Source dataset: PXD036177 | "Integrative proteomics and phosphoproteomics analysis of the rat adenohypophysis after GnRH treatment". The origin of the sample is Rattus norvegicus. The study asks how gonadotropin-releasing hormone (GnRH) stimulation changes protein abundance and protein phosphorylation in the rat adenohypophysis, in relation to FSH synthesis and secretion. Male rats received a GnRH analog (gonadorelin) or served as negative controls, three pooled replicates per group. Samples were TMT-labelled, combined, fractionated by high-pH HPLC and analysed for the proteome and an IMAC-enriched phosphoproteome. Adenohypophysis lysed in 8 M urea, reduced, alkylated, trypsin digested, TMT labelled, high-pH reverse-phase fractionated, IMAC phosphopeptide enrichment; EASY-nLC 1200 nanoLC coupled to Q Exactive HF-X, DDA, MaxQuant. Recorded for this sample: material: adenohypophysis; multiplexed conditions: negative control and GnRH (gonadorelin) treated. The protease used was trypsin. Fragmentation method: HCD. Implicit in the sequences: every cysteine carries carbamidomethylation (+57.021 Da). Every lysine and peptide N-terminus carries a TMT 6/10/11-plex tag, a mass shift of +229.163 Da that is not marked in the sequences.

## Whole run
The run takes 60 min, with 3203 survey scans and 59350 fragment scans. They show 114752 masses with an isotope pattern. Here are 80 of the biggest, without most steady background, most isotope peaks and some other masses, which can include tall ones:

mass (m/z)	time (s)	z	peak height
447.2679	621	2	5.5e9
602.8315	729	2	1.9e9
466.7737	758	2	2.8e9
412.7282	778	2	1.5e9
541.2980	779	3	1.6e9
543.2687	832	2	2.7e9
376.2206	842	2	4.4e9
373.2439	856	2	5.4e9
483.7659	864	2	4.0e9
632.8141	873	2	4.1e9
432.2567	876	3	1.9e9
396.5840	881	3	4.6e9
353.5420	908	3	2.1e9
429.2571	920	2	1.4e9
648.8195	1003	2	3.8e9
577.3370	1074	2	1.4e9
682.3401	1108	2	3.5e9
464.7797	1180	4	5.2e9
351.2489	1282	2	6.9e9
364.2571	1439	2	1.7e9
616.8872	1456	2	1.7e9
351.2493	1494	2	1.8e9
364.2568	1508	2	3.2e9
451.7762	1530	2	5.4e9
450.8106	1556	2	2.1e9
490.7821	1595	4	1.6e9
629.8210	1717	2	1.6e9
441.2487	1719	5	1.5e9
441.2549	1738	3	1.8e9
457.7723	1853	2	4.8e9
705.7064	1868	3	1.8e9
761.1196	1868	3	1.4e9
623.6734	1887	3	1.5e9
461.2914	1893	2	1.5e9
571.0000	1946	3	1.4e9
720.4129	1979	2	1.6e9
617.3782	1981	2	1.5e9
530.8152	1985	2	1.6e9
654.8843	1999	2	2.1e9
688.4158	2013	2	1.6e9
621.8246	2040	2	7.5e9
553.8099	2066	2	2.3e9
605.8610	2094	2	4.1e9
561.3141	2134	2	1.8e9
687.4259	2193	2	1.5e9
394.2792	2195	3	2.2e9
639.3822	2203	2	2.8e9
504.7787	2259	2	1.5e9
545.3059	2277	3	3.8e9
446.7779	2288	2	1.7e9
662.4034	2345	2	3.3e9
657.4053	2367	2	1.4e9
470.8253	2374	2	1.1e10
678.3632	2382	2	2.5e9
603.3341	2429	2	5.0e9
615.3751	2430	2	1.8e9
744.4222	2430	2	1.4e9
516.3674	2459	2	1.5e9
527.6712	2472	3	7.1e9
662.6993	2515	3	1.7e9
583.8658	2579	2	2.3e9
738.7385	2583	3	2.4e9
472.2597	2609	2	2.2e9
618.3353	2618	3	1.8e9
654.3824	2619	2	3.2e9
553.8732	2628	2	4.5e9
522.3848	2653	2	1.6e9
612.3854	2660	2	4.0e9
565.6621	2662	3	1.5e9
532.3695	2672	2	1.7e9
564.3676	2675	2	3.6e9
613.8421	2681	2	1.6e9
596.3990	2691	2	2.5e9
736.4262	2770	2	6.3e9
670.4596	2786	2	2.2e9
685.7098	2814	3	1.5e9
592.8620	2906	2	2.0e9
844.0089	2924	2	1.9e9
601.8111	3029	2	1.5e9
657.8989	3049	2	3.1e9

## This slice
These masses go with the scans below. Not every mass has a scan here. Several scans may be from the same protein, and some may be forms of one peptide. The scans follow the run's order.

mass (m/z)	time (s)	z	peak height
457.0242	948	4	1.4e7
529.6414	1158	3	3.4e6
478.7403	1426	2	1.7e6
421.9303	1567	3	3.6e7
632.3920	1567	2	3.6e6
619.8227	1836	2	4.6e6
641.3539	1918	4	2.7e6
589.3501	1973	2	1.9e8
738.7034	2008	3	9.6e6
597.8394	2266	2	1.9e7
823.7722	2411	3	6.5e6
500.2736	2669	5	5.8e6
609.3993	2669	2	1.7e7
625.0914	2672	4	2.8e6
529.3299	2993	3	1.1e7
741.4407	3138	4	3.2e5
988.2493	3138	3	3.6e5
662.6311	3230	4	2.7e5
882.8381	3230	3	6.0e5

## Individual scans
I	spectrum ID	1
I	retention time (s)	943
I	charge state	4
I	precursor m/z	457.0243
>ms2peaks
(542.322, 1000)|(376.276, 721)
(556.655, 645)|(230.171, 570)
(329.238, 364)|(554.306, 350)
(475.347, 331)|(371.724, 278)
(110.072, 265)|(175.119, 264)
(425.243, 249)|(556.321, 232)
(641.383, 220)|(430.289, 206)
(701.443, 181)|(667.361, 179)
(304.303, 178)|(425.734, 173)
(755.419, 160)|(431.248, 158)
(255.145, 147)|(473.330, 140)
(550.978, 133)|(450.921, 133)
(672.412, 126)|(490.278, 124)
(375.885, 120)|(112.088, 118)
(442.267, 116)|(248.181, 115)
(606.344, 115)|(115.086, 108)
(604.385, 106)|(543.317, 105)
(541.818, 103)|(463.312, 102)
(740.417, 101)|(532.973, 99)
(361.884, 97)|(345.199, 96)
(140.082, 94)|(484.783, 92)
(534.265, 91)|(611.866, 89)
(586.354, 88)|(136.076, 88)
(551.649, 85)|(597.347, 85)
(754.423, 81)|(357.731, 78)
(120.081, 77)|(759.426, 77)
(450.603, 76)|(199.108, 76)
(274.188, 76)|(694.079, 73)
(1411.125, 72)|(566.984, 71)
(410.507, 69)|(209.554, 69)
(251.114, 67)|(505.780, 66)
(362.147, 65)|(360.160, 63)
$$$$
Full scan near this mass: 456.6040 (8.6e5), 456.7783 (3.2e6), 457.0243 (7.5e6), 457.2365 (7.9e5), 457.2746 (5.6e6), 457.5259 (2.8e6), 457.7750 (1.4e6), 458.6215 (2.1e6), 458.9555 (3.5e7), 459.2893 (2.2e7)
Fragment annotation:
376.276: y1 +K
475.347: y2 +V
604.385: y3 +E
701.443: y4 +P
542.322: y7++ +PER
361.884: y7+++
329.238: b1 +V
371.724: b4++ +EQR
450.921: b9+++
484.783: y6-H2O++
611.866: y8-NH3++
740.417: y10-NH3++
554.306: b7-NH3++
667.361: b9-NH3++
430.289: a2
112.088: imm(R-NH3)
230.171: tag ion
Top hit: VEQRPERPEVK
Confidence in the match: 80%
Next best: none

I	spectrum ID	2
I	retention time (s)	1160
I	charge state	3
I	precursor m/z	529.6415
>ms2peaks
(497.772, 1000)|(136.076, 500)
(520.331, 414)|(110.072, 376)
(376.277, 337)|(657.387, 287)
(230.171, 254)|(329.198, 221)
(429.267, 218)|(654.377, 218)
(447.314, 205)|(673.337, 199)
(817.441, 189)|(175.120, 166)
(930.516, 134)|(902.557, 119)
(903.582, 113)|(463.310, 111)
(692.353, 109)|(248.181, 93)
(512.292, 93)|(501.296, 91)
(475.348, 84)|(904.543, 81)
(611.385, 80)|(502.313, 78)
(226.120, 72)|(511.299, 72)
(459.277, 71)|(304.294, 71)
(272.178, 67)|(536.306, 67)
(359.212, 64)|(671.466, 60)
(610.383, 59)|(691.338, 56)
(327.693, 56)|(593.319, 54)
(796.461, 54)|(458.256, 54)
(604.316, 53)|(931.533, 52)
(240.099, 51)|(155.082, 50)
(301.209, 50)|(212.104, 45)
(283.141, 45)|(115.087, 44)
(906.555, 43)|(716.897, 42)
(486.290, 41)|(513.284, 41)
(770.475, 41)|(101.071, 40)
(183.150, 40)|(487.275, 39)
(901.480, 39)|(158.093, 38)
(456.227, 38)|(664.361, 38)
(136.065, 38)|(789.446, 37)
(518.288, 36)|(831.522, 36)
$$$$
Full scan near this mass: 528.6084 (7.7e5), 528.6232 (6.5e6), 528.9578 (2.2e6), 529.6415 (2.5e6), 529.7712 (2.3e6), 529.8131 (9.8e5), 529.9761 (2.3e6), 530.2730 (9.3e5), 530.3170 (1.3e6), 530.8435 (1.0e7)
Fragment annotation:
376.277: y1 +K
463.310: y2 +S
520.331: y3 +G
657.387: y4 +H
329.198: y4++
770.475: y5 +L
301.209: b1 +A
429.267: b2 +Q
654.377: b4 +PQ
817.441: b5 +Y
789.446: a5
226.120: internal QP
101.071: imm(Q)
110.072: imm(H)
136.076: imm(Y)
230.171: tag ion
Top hit: AQPQYLHGSK
Confidence in the match: 99%
Next best: none

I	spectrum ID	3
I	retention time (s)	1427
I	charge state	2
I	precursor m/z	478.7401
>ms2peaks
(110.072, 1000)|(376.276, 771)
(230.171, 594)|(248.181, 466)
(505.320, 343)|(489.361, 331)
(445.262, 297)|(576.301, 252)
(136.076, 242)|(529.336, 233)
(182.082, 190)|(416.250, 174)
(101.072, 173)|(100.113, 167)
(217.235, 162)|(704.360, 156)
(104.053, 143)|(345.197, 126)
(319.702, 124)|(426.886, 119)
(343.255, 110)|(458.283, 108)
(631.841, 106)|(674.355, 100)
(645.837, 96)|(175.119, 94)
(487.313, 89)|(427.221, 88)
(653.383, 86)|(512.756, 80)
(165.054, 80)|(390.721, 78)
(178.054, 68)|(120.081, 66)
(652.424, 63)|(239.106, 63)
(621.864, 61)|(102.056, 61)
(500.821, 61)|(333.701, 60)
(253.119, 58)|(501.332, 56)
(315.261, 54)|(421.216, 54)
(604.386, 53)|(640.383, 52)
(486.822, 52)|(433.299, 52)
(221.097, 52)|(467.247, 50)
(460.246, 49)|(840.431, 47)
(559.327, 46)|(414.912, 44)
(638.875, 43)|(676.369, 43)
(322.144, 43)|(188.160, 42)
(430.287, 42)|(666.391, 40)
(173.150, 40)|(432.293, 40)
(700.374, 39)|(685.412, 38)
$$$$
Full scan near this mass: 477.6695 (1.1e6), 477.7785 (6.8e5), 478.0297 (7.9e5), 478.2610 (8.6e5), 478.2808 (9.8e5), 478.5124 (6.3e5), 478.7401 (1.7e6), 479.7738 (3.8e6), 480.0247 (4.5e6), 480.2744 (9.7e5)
Fragment annotation:
182.082: y1 +Y
253.119: y2 +A
445.262: b3 +GSA
576.301: b4 +M
704.360: b5 +Q
676.369: a5
101.072: imm(Q)
104.053: imm(M)
136.076: imm(Y)
230.171: tag ion
Top hit: GSAMQAY
Confidence in the match: 40%
Next best: none

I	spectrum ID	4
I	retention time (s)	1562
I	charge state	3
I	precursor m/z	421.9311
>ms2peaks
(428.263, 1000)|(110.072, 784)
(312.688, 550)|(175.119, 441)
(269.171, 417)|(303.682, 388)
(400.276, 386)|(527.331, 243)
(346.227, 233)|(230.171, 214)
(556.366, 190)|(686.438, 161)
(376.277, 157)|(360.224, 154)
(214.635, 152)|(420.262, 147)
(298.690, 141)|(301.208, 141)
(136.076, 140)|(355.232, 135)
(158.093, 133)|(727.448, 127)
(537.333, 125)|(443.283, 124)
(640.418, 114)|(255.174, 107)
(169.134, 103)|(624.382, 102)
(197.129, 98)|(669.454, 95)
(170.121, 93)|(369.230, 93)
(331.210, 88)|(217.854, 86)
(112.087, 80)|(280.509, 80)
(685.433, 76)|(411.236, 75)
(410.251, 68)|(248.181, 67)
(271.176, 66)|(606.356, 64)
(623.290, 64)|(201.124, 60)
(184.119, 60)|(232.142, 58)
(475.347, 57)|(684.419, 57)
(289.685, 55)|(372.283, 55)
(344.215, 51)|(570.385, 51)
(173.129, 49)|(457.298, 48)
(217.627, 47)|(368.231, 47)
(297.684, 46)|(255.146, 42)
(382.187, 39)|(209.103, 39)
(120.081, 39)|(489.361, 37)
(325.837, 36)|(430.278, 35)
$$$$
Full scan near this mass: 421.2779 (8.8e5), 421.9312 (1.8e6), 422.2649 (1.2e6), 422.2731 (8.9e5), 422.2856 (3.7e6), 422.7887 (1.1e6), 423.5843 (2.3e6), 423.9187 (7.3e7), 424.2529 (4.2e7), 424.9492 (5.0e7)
Fragment annotation:
175.119: y1 +R
232.142: y2 +G
331.210: y3 +V
428.263: y4 +P
214.635: y4++
527.331: y5 +V
640.418: y6 +L
727.448: y7 +S
301.208: b1 +A
400.276: b2 +V
537.333: b3 +H
269.171: b3++
312.688: b4++ +S
369.230: b5++ +L
158.093: y1-NH3
410.251: y4-H2O
411.236: y4-NH3
606.356: b4-H2O
303.682: b4-H2O++
360.224: b5-H2O++
372.283: a2
169.134: internal VP-CO
173.129: internal SL-CO
197.129: internal VP
201.124: internal SL
110.072: imm(H)
112.087: imm(R-NH3)
230.171: tag ion
Top hit: AVHSLVPVGR
Confidence in the match: 99%
Next best: none

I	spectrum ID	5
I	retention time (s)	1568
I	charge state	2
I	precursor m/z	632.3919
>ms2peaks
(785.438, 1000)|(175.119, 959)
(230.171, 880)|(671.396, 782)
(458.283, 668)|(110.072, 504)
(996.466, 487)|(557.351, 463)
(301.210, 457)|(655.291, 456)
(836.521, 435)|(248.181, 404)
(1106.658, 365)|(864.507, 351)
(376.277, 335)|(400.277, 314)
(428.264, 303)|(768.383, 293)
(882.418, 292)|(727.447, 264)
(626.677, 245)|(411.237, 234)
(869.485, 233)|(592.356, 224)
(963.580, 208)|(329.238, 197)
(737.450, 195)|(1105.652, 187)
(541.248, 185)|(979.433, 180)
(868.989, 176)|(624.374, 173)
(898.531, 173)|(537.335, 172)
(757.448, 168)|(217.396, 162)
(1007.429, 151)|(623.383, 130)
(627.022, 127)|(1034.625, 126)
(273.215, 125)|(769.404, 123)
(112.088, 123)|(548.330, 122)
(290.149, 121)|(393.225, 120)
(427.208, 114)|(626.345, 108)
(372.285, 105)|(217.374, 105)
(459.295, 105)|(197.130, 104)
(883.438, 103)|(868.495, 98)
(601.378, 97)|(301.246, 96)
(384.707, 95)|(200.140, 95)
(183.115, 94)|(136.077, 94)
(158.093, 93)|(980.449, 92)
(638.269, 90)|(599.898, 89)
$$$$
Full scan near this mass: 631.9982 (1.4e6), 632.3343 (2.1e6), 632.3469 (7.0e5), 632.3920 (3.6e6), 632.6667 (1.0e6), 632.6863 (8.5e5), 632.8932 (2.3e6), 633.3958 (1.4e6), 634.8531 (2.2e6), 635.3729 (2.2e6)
The same neutral mass as scan 4, in a different charge state and at about the same time. The peaks in common include that scan's b1, b2, b3, y1, y4 and y7.
Fragment annotation:
175.119: y1 +R
428.264: y4 +PVG
727.447: y7 +SLV
864.507: y8 +H
963.580: y9 +V
301.210: b1 +A
400.277: b2 +V
537.335: b3 +H
624.374: b4 +S
737.450: b5 +L
836.521: b6 +V
158.093: y1-NH3
411.237: y4-NH3
458.283: b7-H2O++
273.215: a1
372.285: a2
623.383: parent-H2O++
110.072: imm(H)
112.088: imm(R-NH3)
230.171: tag ion
Top hit: AVHSLVPVGR
Confidence in the match: 99%
Next best: none
Looks chimeric with: VEVNNLNNLNNHDR (3+, m/z 632.00): y2 290.149, y3 427.208, y4 541.248, b3 557.351, y5 655.291, b4 671.396, b5 785.438, y7 882.418, y8 996.466

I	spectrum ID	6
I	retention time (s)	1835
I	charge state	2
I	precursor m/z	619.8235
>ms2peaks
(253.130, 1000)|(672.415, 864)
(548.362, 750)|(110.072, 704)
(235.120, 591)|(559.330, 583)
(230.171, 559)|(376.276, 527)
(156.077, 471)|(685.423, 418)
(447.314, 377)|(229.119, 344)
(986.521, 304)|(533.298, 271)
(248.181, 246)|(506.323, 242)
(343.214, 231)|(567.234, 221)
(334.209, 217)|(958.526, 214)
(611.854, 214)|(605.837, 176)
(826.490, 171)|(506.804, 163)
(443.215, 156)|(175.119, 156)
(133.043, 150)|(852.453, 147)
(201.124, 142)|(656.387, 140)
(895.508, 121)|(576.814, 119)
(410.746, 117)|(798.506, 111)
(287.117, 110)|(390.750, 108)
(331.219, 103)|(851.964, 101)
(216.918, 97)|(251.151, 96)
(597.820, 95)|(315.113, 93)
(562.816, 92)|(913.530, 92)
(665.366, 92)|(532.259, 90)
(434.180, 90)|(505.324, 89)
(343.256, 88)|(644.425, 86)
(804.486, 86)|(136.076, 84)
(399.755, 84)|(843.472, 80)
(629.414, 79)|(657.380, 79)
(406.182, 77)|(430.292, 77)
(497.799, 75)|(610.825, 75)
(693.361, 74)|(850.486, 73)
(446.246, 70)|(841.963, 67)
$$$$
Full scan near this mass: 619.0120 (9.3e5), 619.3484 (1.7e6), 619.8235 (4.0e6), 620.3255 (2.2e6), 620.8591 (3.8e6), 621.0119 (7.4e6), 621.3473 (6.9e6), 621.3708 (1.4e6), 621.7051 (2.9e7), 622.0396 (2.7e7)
Fragment annotation:
156.077: y1 +H
253.130: y2 +P
567.234: y5 +PGC
331.219: b1 +T
430.292: b2 +V
559.330: b3 +E
672.415: b4 +I
826.490: b6 +PG
986.521: b7 +C
235.120: y2-H2O
958.526: a7
610.825: parent-H2O++
315.113: internal PGC
110.072: imm(H)
133.043: imm(C(cam))
230.171: tag ion
Top hit: TVEIPGCPH
Confidence in the match: 99%
Next best: none

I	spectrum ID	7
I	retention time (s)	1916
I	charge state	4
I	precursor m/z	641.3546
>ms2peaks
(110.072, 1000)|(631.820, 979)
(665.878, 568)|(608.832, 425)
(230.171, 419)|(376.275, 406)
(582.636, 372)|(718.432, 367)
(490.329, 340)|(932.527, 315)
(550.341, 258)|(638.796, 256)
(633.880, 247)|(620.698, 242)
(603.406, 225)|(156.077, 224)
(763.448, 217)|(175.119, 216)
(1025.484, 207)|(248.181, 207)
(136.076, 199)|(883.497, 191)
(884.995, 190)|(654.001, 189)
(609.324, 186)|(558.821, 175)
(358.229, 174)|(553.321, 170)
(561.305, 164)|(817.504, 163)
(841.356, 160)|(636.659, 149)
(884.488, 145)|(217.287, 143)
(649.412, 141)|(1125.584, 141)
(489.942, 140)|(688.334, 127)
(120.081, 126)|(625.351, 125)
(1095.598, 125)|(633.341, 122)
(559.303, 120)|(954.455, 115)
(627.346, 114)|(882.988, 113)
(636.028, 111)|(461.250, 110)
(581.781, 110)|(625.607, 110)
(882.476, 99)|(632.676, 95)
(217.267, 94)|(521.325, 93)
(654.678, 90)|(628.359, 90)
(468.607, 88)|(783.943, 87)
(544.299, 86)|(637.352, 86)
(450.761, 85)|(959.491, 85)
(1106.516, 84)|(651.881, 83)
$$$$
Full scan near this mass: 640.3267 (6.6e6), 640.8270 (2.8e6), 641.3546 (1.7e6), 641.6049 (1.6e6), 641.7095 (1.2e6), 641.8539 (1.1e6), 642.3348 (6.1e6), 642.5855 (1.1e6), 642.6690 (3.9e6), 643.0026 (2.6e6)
Fragment annotation:
376.275: y1 +K
603.406: y3 +IN
718.432: y4 +D
817.504: y5 +V
932.527: y6 +D
1095.598: y7 +Y
553.321: b5++
665.878: b7++ +PQ
489.942: b8+++ +H
544.299: b9+++ +Y
582.636: b10+++ +D
654.001: b12+++ +VD
625.351: parent-CH4SO++++
110.072: imm(H)
136.076: imm(Y)
230.171: tag ion
625.607: parent-CH4SO++++ 13C
Top hit: KM[+15.9949]ELEPQHYDVDINK
Confidence in the match: 99%
Next best: none

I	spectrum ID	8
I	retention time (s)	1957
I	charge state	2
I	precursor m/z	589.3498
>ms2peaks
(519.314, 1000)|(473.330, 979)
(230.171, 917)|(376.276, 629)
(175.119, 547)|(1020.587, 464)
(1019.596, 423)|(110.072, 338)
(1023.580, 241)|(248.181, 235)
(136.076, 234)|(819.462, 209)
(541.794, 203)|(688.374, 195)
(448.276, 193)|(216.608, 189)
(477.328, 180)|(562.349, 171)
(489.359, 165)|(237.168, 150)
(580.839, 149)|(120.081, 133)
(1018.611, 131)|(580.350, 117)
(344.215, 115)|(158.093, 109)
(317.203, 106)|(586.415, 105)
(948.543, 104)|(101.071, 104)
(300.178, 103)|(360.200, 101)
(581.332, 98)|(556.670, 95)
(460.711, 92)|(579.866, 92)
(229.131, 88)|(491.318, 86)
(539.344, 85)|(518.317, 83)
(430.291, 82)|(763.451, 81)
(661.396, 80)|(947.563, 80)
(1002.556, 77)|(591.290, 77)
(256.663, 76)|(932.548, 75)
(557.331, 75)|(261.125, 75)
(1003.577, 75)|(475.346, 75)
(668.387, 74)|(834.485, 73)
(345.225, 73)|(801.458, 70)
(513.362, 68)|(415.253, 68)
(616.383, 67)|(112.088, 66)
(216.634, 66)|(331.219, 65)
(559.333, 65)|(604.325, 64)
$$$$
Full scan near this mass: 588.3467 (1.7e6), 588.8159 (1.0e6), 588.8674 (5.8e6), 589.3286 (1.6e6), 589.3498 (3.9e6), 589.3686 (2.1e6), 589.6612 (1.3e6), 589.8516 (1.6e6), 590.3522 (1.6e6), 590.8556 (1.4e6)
Fragment annotation:
175.119: y1 +R
616.383: y6
763.451: y7 +F
834.485: y8 +A
344.215: b1 +N
415.253: b2 +A
661.396: b4 +FV
819.462: b6 +TG
932.548: b7 +I
1003.577: b8 +A
158.093: y1-NH3
229.131: y2-NH3
300.178: y6-NH3++
801.458: b6-H2O
580.350: parent-H2O++
580.839: parent-NH3++
112.088: imm(R-NH3)
120.081: imm(F)
230.171: tag ion
Top hit: NAFVTGIAR
Confidence in the match: 99%
Next best: none

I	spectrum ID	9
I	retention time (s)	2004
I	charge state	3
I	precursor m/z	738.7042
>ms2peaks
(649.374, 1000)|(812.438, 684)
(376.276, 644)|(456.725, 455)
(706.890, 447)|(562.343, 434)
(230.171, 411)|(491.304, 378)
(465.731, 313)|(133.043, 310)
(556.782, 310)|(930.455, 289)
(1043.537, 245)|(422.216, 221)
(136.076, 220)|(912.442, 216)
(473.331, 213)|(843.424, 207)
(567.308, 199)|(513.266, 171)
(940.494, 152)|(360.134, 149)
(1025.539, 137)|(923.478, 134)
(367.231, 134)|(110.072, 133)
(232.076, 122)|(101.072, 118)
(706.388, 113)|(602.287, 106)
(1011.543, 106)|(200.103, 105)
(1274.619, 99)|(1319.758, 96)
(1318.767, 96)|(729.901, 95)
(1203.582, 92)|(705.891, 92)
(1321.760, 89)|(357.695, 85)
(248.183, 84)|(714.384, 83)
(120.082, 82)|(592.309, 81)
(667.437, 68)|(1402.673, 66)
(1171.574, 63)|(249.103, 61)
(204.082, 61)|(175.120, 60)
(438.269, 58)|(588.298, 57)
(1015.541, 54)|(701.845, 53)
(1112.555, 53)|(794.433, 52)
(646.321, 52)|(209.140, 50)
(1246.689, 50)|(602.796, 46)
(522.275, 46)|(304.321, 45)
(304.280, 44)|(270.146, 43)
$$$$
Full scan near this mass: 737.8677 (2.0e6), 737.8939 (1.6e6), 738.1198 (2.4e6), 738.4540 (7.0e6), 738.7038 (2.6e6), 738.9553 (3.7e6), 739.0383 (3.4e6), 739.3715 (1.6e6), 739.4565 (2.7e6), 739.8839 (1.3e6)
Fragment annotation:
376.276: y1 +K
491.304: y2 +D
562.343: y3 +A
649.374: y4 +S
812.438: y5 +Y
940.494: y6 +Q
1011.543: y7 +A
1171.574: y8 +C
367.231: b1 +H
438.269: b2 +A
567.308: b3 +E
714.384: b4 +F
357.695: b4++
843.424: b5 +E
422.216: b5++
930.455: b6 +S
465.731: b6++
1043.537: b7 +L
522.275: b7++
1203.582: b8 +C
602.287: b8++
1274.619: b9 +A
1402.673: b10 +Q
701.845: b10++
794.433: y5-H2O
923.478: y6-NH3
912.442: b6-H2O
456.725: b6-H2O++
1025.539: b7-H2O
513.266: b7-H2O++
1015.541: a7
200.103: internal AQ
204.082: internal CA-CO
232.076: internal CA
360.134: internal CAQ
101.072: imm(Q)
110.072: imm(H)
120.082: imm(F)
133.043: imm(C(cam))
136.076: imm(Y)
230.171: tag ion
Top hit: HAEFESLCAQYSADK
Confidence in the match: 99%
Next best: none

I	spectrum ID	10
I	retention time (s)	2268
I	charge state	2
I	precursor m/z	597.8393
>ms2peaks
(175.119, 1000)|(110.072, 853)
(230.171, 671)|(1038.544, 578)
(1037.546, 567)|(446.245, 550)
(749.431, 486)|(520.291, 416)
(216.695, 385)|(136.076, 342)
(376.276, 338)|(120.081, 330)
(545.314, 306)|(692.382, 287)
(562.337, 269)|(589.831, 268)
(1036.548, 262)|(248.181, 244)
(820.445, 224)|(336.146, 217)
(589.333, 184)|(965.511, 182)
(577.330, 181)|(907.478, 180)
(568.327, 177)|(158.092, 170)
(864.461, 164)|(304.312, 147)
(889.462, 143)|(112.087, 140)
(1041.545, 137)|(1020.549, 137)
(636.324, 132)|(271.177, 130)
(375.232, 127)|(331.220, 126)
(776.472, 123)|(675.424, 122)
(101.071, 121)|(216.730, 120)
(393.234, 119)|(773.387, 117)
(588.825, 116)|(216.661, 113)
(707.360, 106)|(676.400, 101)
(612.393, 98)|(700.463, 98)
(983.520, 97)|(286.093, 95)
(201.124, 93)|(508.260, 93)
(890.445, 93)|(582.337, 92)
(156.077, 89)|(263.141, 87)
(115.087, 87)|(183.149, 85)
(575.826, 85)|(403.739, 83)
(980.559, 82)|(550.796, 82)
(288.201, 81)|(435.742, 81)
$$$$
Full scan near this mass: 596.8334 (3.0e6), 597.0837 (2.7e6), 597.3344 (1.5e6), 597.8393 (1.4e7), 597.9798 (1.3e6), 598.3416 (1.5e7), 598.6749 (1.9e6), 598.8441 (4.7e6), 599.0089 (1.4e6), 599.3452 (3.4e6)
Fragment annotation:
175.119: y1 +R
288.201: y2 +L
375.232: y3 +S
749.431: y6 +VFQ
864.461: y7 +D
331.220: b1 +T
446.245: b2 +D
545.314: b3 +V
692.382: b4 +F
820.445: b5 +Q
907.478: b6 +S
1020.549: b7 +L
158.092: y1-NH3
271.177: y2-NH3
889.462: b6-H2O
890.445: b6-NH3
588.825: parent-H2O++
589.333: parent-NH3++
101.071: imm(Q)
112.087: imm(R-NH3)
120.081: imm(F)
230.171: tag ion
589.831: parent-NH3++ 13C
Top hit: TDVFQSLR
Confidence in the match: 99%
Next best: none

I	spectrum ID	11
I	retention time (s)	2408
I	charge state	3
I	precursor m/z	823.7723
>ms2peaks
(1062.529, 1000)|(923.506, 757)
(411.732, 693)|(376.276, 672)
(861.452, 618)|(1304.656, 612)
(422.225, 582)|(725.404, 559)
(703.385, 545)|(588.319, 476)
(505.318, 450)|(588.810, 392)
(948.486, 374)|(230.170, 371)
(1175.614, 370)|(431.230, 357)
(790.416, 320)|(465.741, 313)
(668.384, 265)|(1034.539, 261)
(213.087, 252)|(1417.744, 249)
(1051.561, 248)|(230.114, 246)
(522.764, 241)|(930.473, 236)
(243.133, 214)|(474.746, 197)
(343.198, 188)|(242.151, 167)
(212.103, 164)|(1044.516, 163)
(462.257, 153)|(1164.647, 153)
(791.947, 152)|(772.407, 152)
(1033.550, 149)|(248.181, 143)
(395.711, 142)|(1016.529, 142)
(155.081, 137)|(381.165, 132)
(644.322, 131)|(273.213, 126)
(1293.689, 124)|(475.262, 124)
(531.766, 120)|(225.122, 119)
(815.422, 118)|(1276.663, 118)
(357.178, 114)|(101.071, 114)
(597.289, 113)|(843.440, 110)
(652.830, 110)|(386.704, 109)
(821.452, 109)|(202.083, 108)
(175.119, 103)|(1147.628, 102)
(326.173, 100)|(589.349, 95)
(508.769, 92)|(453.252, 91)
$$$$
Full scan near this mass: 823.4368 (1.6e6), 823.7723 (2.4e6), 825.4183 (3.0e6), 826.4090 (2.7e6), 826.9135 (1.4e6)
Fragment annotation:
376.276: y1 +K
505.318: y2 +E
668.384: y3 +Y
725.404: y4 +G
411.732: y5++ +P
923.506: y6 +T
462.257: y6++
1051.561: y7 +Q
1164.647: y8 +L
1293.689: y9 +E
703.385: b5
790.416: b6 +S
861.452: b7 +A
948.486: b8 +S
1062.529: b9 +N
1175.614: b10 +I
1304.656: b11 +E
1417.744: b12 +L
453.252: y6-H2O++
1033.550: y7-H2O
1034.539: y7-NH3
1147.628: y8-NH3
1276.663: y9-NH3
772.407: b6-H2O
843.440: b7-H2O
930.473: b8-H2O
1044.516: b9-H2O
273.213: a1
155.081: internal PG
202.083: internal SN
212.103: internal QT-H2O
225.122: internal IE-H2O
230.114: internal QT
242.151: internal LQ
243.133: internal IE
343.198: internal LQT
357.178: internal NIE
101.071: imm(Q)
230.170: tag ion
Top hit: ASSIDSASNIELQTPGYEK with an M+1 precursor
Confidence in the match: 99%
Next best: none

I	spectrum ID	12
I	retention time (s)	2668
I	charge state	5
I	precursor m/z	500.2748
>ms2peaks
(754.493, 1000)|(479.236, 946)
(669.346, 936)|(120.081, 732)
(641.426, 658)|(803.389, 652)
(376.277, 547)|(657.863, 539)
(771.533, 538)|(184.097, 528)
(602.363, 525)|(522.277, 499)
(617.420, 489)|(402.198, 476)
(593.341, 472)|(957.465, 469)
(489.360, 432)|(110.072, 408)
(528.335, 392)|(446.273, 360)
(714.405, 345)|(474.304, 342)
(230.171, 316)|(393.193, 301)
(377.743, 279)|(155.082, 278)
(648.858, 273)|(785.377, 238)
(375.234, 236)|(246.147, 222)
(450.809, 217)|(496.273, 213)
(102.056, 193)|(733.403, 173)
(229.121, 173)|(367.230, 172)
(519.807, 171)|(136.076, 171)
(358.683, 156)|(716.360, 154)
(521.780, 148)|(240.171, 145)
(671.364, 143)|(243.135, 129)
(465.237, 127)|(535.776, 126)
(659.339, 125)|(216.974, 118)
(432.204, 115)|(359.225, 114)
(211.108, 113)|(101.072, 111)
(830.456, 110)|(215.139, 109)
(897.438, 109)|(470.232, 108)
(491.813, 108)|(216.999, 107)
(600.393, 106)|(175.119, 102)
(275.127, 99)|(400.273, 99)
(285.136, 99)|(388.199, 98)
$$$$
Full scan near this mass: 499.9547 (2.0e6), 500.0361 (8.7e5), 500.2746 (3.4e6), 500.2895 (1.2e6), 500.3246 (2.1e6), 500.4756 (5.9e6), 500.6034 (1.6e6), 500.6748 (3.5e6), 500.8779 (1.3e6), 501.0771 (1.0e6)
Fragment annotation:
376.277: y1 +K
489.360: y2 +L
617.420: y3 +Q
377.743: y4++ +H
446.273: y5++ +H
519.807: y6++ +F
593.341: y7++ +F
657.863: y8++ +E
714.405: y9++ +L
367.230: b1 +H
496.273: b2 +E
659.339: b3 +Y
716.360: b4 +G
358.683: b4++
803.389: b5 +S
402.198: b5++
957.465: b7 +PG
479.236: b7++
535.776: b8++ +I
600.393: y3-NH3
648.858: y8-H2O++
785.377: b5-H2O
393.193: b5-H2O++
470.232: b7-H2O++
155.082: internal PG
215.139: internal LE-CO
243.135: internal LE
275.127: internal HH
285.136: internal FH
432.204: internal FFH
101.072: imm(Q)
102.056: imm(E)
110.072: imm(H)
120.081: imm(F)
136.076: imm(Y)
230.171: tag ion
Top hit: HEYGSPGILEFFHHQLK
Confidence in the match: 99%
Next best: none
Looks chimeric with: EYFPMQVVTR (3+, m/z 500.27): y1 175.119, y3 375.234, y4 474.304, b2 522.277, y5 602.363, b3 669.346, y6 733.403, y7 830.456, b5 897.438

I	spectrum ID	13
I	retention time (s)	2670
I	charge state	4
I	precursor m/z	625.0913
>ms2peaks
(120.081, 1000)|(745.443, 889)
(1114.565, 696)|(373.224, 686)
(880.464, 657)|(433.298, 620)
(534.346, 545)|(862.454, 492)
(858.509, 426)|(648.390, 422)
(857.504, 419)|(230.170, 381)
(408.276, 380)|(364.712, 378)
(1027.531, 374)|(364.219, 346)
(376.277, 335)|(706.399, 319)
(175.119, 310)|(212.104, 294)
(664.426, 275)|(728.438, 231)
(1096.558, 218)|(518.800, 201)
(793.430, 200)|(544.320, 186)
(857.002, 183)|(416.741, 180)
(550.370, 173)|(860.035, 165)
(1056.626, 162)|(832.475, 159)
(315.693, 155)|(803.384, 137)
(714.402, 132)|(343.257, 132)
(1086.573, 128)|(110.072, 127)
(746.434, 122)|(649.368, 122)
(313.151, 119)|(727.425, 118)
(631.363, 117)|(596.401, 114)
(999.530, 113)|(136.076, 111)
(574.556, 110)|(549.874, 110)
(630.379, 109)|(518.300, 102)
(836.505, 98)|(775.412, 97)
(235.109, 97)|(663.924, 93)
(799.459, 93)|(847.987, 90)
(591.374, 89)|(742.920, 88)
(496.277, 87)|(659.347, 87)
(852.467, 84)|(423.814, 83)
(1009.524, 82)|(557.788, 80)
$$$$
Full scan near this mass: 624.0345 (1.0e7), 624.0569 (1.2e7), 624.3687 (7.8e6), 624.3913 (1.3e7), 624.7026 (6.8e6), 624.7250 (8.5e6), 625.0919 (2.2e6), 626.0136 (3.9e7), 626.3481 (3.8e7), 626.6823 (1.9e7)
The same neutral mass as scan 12, in a different charge state and at about the same time. Recurring here: that scan's b2, b3, b5, y1 and y9++.
Fragment annotation:
376.277: y1 +K
714.402: y9++
799.459: y11++ +GI
847.987: y12++ +P
496.277: b2 +HE
659.347: b3 +Y
803.384: b5 +GS
110.072: imm(H)
120.081: imm(F)
136.076: imm(Y)
230.170: tag ion
Top hit: HEYGSPGILEFFHHQLK
Confidence in the match: 90%
Next best: none

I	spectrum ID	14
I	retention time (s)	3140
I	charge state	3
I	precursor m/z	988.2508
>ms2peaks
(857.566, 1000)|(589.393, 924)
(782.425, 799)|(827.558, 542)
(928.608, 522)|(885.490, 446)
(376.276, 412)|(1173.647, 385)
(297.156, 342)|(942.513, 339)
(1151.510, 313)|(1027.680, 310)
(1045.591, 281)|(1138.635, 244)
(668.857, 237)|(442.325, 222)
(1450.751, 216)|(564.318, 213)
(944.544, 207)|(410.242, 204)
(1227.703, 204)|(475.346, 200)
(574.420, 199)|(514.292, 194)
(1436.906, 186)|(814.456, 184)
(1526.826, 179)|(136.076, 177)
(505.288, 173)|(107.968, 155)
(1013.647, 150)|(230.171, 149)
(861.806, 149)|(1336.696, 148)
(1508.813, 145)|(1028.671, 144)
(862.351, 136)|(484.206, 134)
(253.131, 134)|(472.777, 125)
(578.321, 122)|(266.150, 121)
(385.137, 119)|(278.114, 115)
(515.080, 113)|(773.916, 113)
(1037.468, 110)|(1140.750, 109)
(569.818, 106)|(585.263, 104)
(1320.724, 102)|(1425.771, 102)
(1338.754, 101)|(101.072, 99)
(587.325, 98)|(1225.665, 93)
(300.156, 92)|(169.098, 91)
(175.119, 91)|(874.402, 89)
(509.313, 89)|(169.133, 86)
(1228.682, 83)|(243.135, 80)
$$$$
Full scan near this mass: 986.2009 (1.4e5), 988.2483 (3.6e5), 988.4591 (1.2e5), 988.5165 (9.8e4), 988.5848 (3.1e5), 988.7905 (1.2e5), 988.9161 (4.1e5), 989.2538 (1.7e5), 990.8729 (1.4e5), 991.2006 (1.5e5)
Fragment annotation:
376.276: y1 +K
475.346: y2 +V
574.420: y3 +V
857.566: y6 +PSV
928.608: y7 +A
1027.680: y8 +V
1140.750: y9 +L
1436.906: y12 +PAQ
587.325: b3 +DLE
814.456: b5 +NL
885.490: b6 +A
942.513: b7 +G
1138.635: b9 +PV
1225.665: b10 +S
1338.754: b11 +L
1425.771: b12 +S
1526.826: b13 +T
1320.724: b11-H2O
1508.813: b13-H2O
297.156: internal PAQ
410.242: internal PAQL
101.072: imm(Q)
230.171: tag ion
Top hit: DLENLAGPVSLSTPAQLVAPSVVVK
Confidence in the match: 99%
Next best: none

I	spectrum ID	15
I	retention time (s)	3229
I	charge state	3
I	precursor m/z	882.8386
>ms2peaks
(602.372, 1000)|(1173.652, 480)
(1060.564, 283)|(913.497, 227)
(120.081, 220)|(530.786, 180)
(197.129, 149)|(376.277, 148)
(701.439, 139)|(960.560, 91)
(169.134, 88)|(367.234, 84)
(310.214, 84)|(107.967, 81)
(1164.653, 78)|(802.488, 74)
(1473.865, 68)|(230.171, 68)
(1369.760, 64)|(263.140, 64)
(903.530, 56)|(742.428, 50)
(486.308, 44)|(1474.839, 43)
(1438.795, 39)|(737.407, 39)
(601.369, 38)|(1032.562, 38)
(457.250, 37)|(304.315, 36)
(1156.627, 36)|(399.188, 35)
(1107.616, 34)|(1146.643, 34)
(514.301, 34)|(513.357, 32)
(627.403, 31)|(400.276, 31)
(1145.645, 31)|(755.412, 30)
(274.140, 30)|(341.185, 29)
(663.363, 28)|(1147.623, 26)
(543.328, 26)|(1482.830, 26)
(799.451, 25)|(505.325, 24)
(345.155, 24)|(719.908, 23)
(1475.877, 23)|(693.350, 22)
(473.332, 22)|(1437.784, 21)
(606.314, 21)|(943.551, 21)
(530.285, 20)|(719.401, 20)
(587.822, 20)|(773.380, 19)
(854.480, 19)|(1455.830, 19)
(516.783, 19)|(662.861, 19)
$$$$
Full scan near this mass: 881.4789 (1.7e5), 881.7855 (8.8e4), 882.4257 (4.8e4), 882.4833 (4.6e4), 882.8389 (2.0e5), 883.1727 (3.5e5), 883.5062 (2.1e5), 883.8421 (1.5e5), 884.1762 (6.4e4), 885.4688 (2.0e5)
Fragment annotation:
376.277: y1 +K
505.325: y2 +E
602.372: y3 +P
701.439: y4 +V
802.488: y5 +T
903.530: y6 +T
960.560: y7 +G
1107.616: y8 +F
1164.653: y9 +G
1473.865: y12 +PVL
400.276: b2 +VA
513.357: b3 +L
627.403: b4 +N
742.428: b5 +D
799.451: b6 +G
913.497: b7 +N
1060.564: b8 +F
1173.652: b9 +I
1369.760: b11 +PV
1482.830: b12 +L
1146.643: y9-H2O
1147.623: y9-NH3
1455.830: y12-H2O
1156.627: b9-NH3
1032.562: a8
1145.645: a9
169.134: internal PV-CO
197.129: internal PV
310.214: internal IPV
367.234: internal PVLG
514.301: internal PVLGF
120.081: imm(F)
230.171: tag ion
Top hit: VALNDGNFIPVLGFGTTVPEK
Confidence in the match: 99%
Next best: none

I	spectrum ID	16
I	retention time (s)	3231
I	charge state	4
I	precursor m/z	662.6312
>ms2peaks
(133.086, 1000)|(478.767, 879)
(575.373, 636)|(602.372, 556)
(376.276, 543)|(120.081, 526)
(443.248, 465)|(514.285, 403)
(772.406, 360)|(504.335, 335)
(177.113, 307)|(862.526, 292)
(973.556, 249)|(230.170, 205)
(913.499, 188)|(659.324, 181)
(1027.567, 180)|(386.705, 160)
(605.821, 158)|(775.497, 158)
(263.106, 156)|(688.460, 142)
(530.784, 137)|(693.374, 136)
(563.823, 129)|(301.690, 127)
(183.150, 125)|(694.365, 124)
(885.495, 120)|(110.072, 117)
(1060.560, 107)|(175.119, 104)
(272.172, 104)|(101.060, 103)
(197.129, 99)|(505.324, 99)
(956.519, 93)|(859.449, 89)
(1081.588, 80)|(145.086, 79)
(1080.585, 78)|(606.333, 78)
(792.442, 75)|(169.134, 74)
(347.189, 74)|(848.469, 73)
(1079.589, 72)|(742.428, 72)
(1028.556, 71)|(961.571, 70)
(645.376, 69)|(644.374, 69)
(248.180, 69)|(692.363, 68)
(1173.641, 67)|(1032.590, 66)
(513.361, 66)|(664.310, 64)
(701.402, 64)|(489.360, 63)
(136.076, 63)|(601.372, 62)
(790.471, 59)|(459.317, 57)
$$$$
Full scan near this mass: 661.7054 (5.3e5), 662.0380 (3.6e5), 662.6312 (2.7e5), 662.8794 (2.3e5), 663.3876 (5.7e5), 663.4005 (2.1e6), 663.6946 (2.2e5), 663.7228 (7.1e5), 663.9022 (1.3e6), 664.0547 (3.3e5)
Fragment annotation:
376.276: y1 +K
505.324: y2 +E
602.372: y3 +P
301.690: y3++
513.361: b3 +VAL
742.428: b5 +ND
913.499: b7 +GN
1060.560: b8 +F
1173.641: b9 +I
885.495: a7
120.081: imm(F)
230.170: tag ion
Top hit: VALNDGNFIPVLGFGTTVPEK with an M+1 precursor
Confidence in the match: 90%
Next best: none

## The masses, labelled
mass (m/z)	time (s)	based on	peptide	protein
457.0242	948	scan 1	VEQRPERPEVK (uncertain)	Plekha6, if the peptide is right
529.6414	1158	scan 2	AQPQYLHGSK	Cyfip1
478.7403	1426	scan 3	GSAMQAY (only a guess)	Lrba, if the peptide is right
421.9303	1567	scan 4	AVHSLVPVGR	Lrba
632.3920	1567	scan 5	AVHSLVPVGR	Lrba
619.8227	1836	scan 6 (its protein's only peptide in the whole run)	TVEIPGCPH	Tshb (rests on one peptide)
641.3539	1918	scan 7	KM[+15.9949]ELEPQHYDVDINK	Plekha6
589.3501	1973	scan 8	NAFVTGIAR	Cyfip1
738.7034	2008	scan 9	HAEFESLCAQYSADK	Lrba
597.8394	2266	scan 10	TDVFQSLR	a variant or close relative of Cyfip1
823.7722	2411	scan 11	ASSIDSASNIELQTPGYEK with an M+1 precursor	Lrba
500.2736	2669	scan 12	HEYGSPGILEFFHHQLK	Cyfip1
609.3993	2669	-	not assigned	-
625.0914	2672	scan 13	HEYGSPGILEFFHHQLK	Cyfip1
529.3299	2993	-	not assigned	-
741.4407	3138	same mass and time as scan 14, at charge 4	DLENLAGPVSLSTPAQLVAPSVVVK	Lrba
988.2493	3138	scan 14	DLENLAGPVSLSTPAQLVAPSVVVK	Lrba
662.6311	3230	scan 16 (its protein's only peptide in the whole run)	VALNDGNFIPVLGFGTTVPEK with an M+1 precursor	Akr1c9 (rests on one peptide)
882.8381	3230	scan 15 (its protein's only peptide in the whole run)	VALNDGNFIPVLGFGTTVPEK	Akr1c9 (rests on one peptide)

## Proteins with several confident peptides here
- Scans 2, 8, 10, 12 and 13: 4 peptides of Cytoplasmic FMR1-interacting protein (Cyfip1, A0ABK0LKV3) or of its close relatives.
- Scans 4, 5, 9, 11 and 14: 4 peptides of Lipopolysaccharide-responsive and beige-like anchor protein (Lrba, A0A0G2JYR4). These scans cover residues 998-1016, 1497-1506, 1940-1954 and 2085-2109 of its 2883 residues. Scan 3 may belong here too.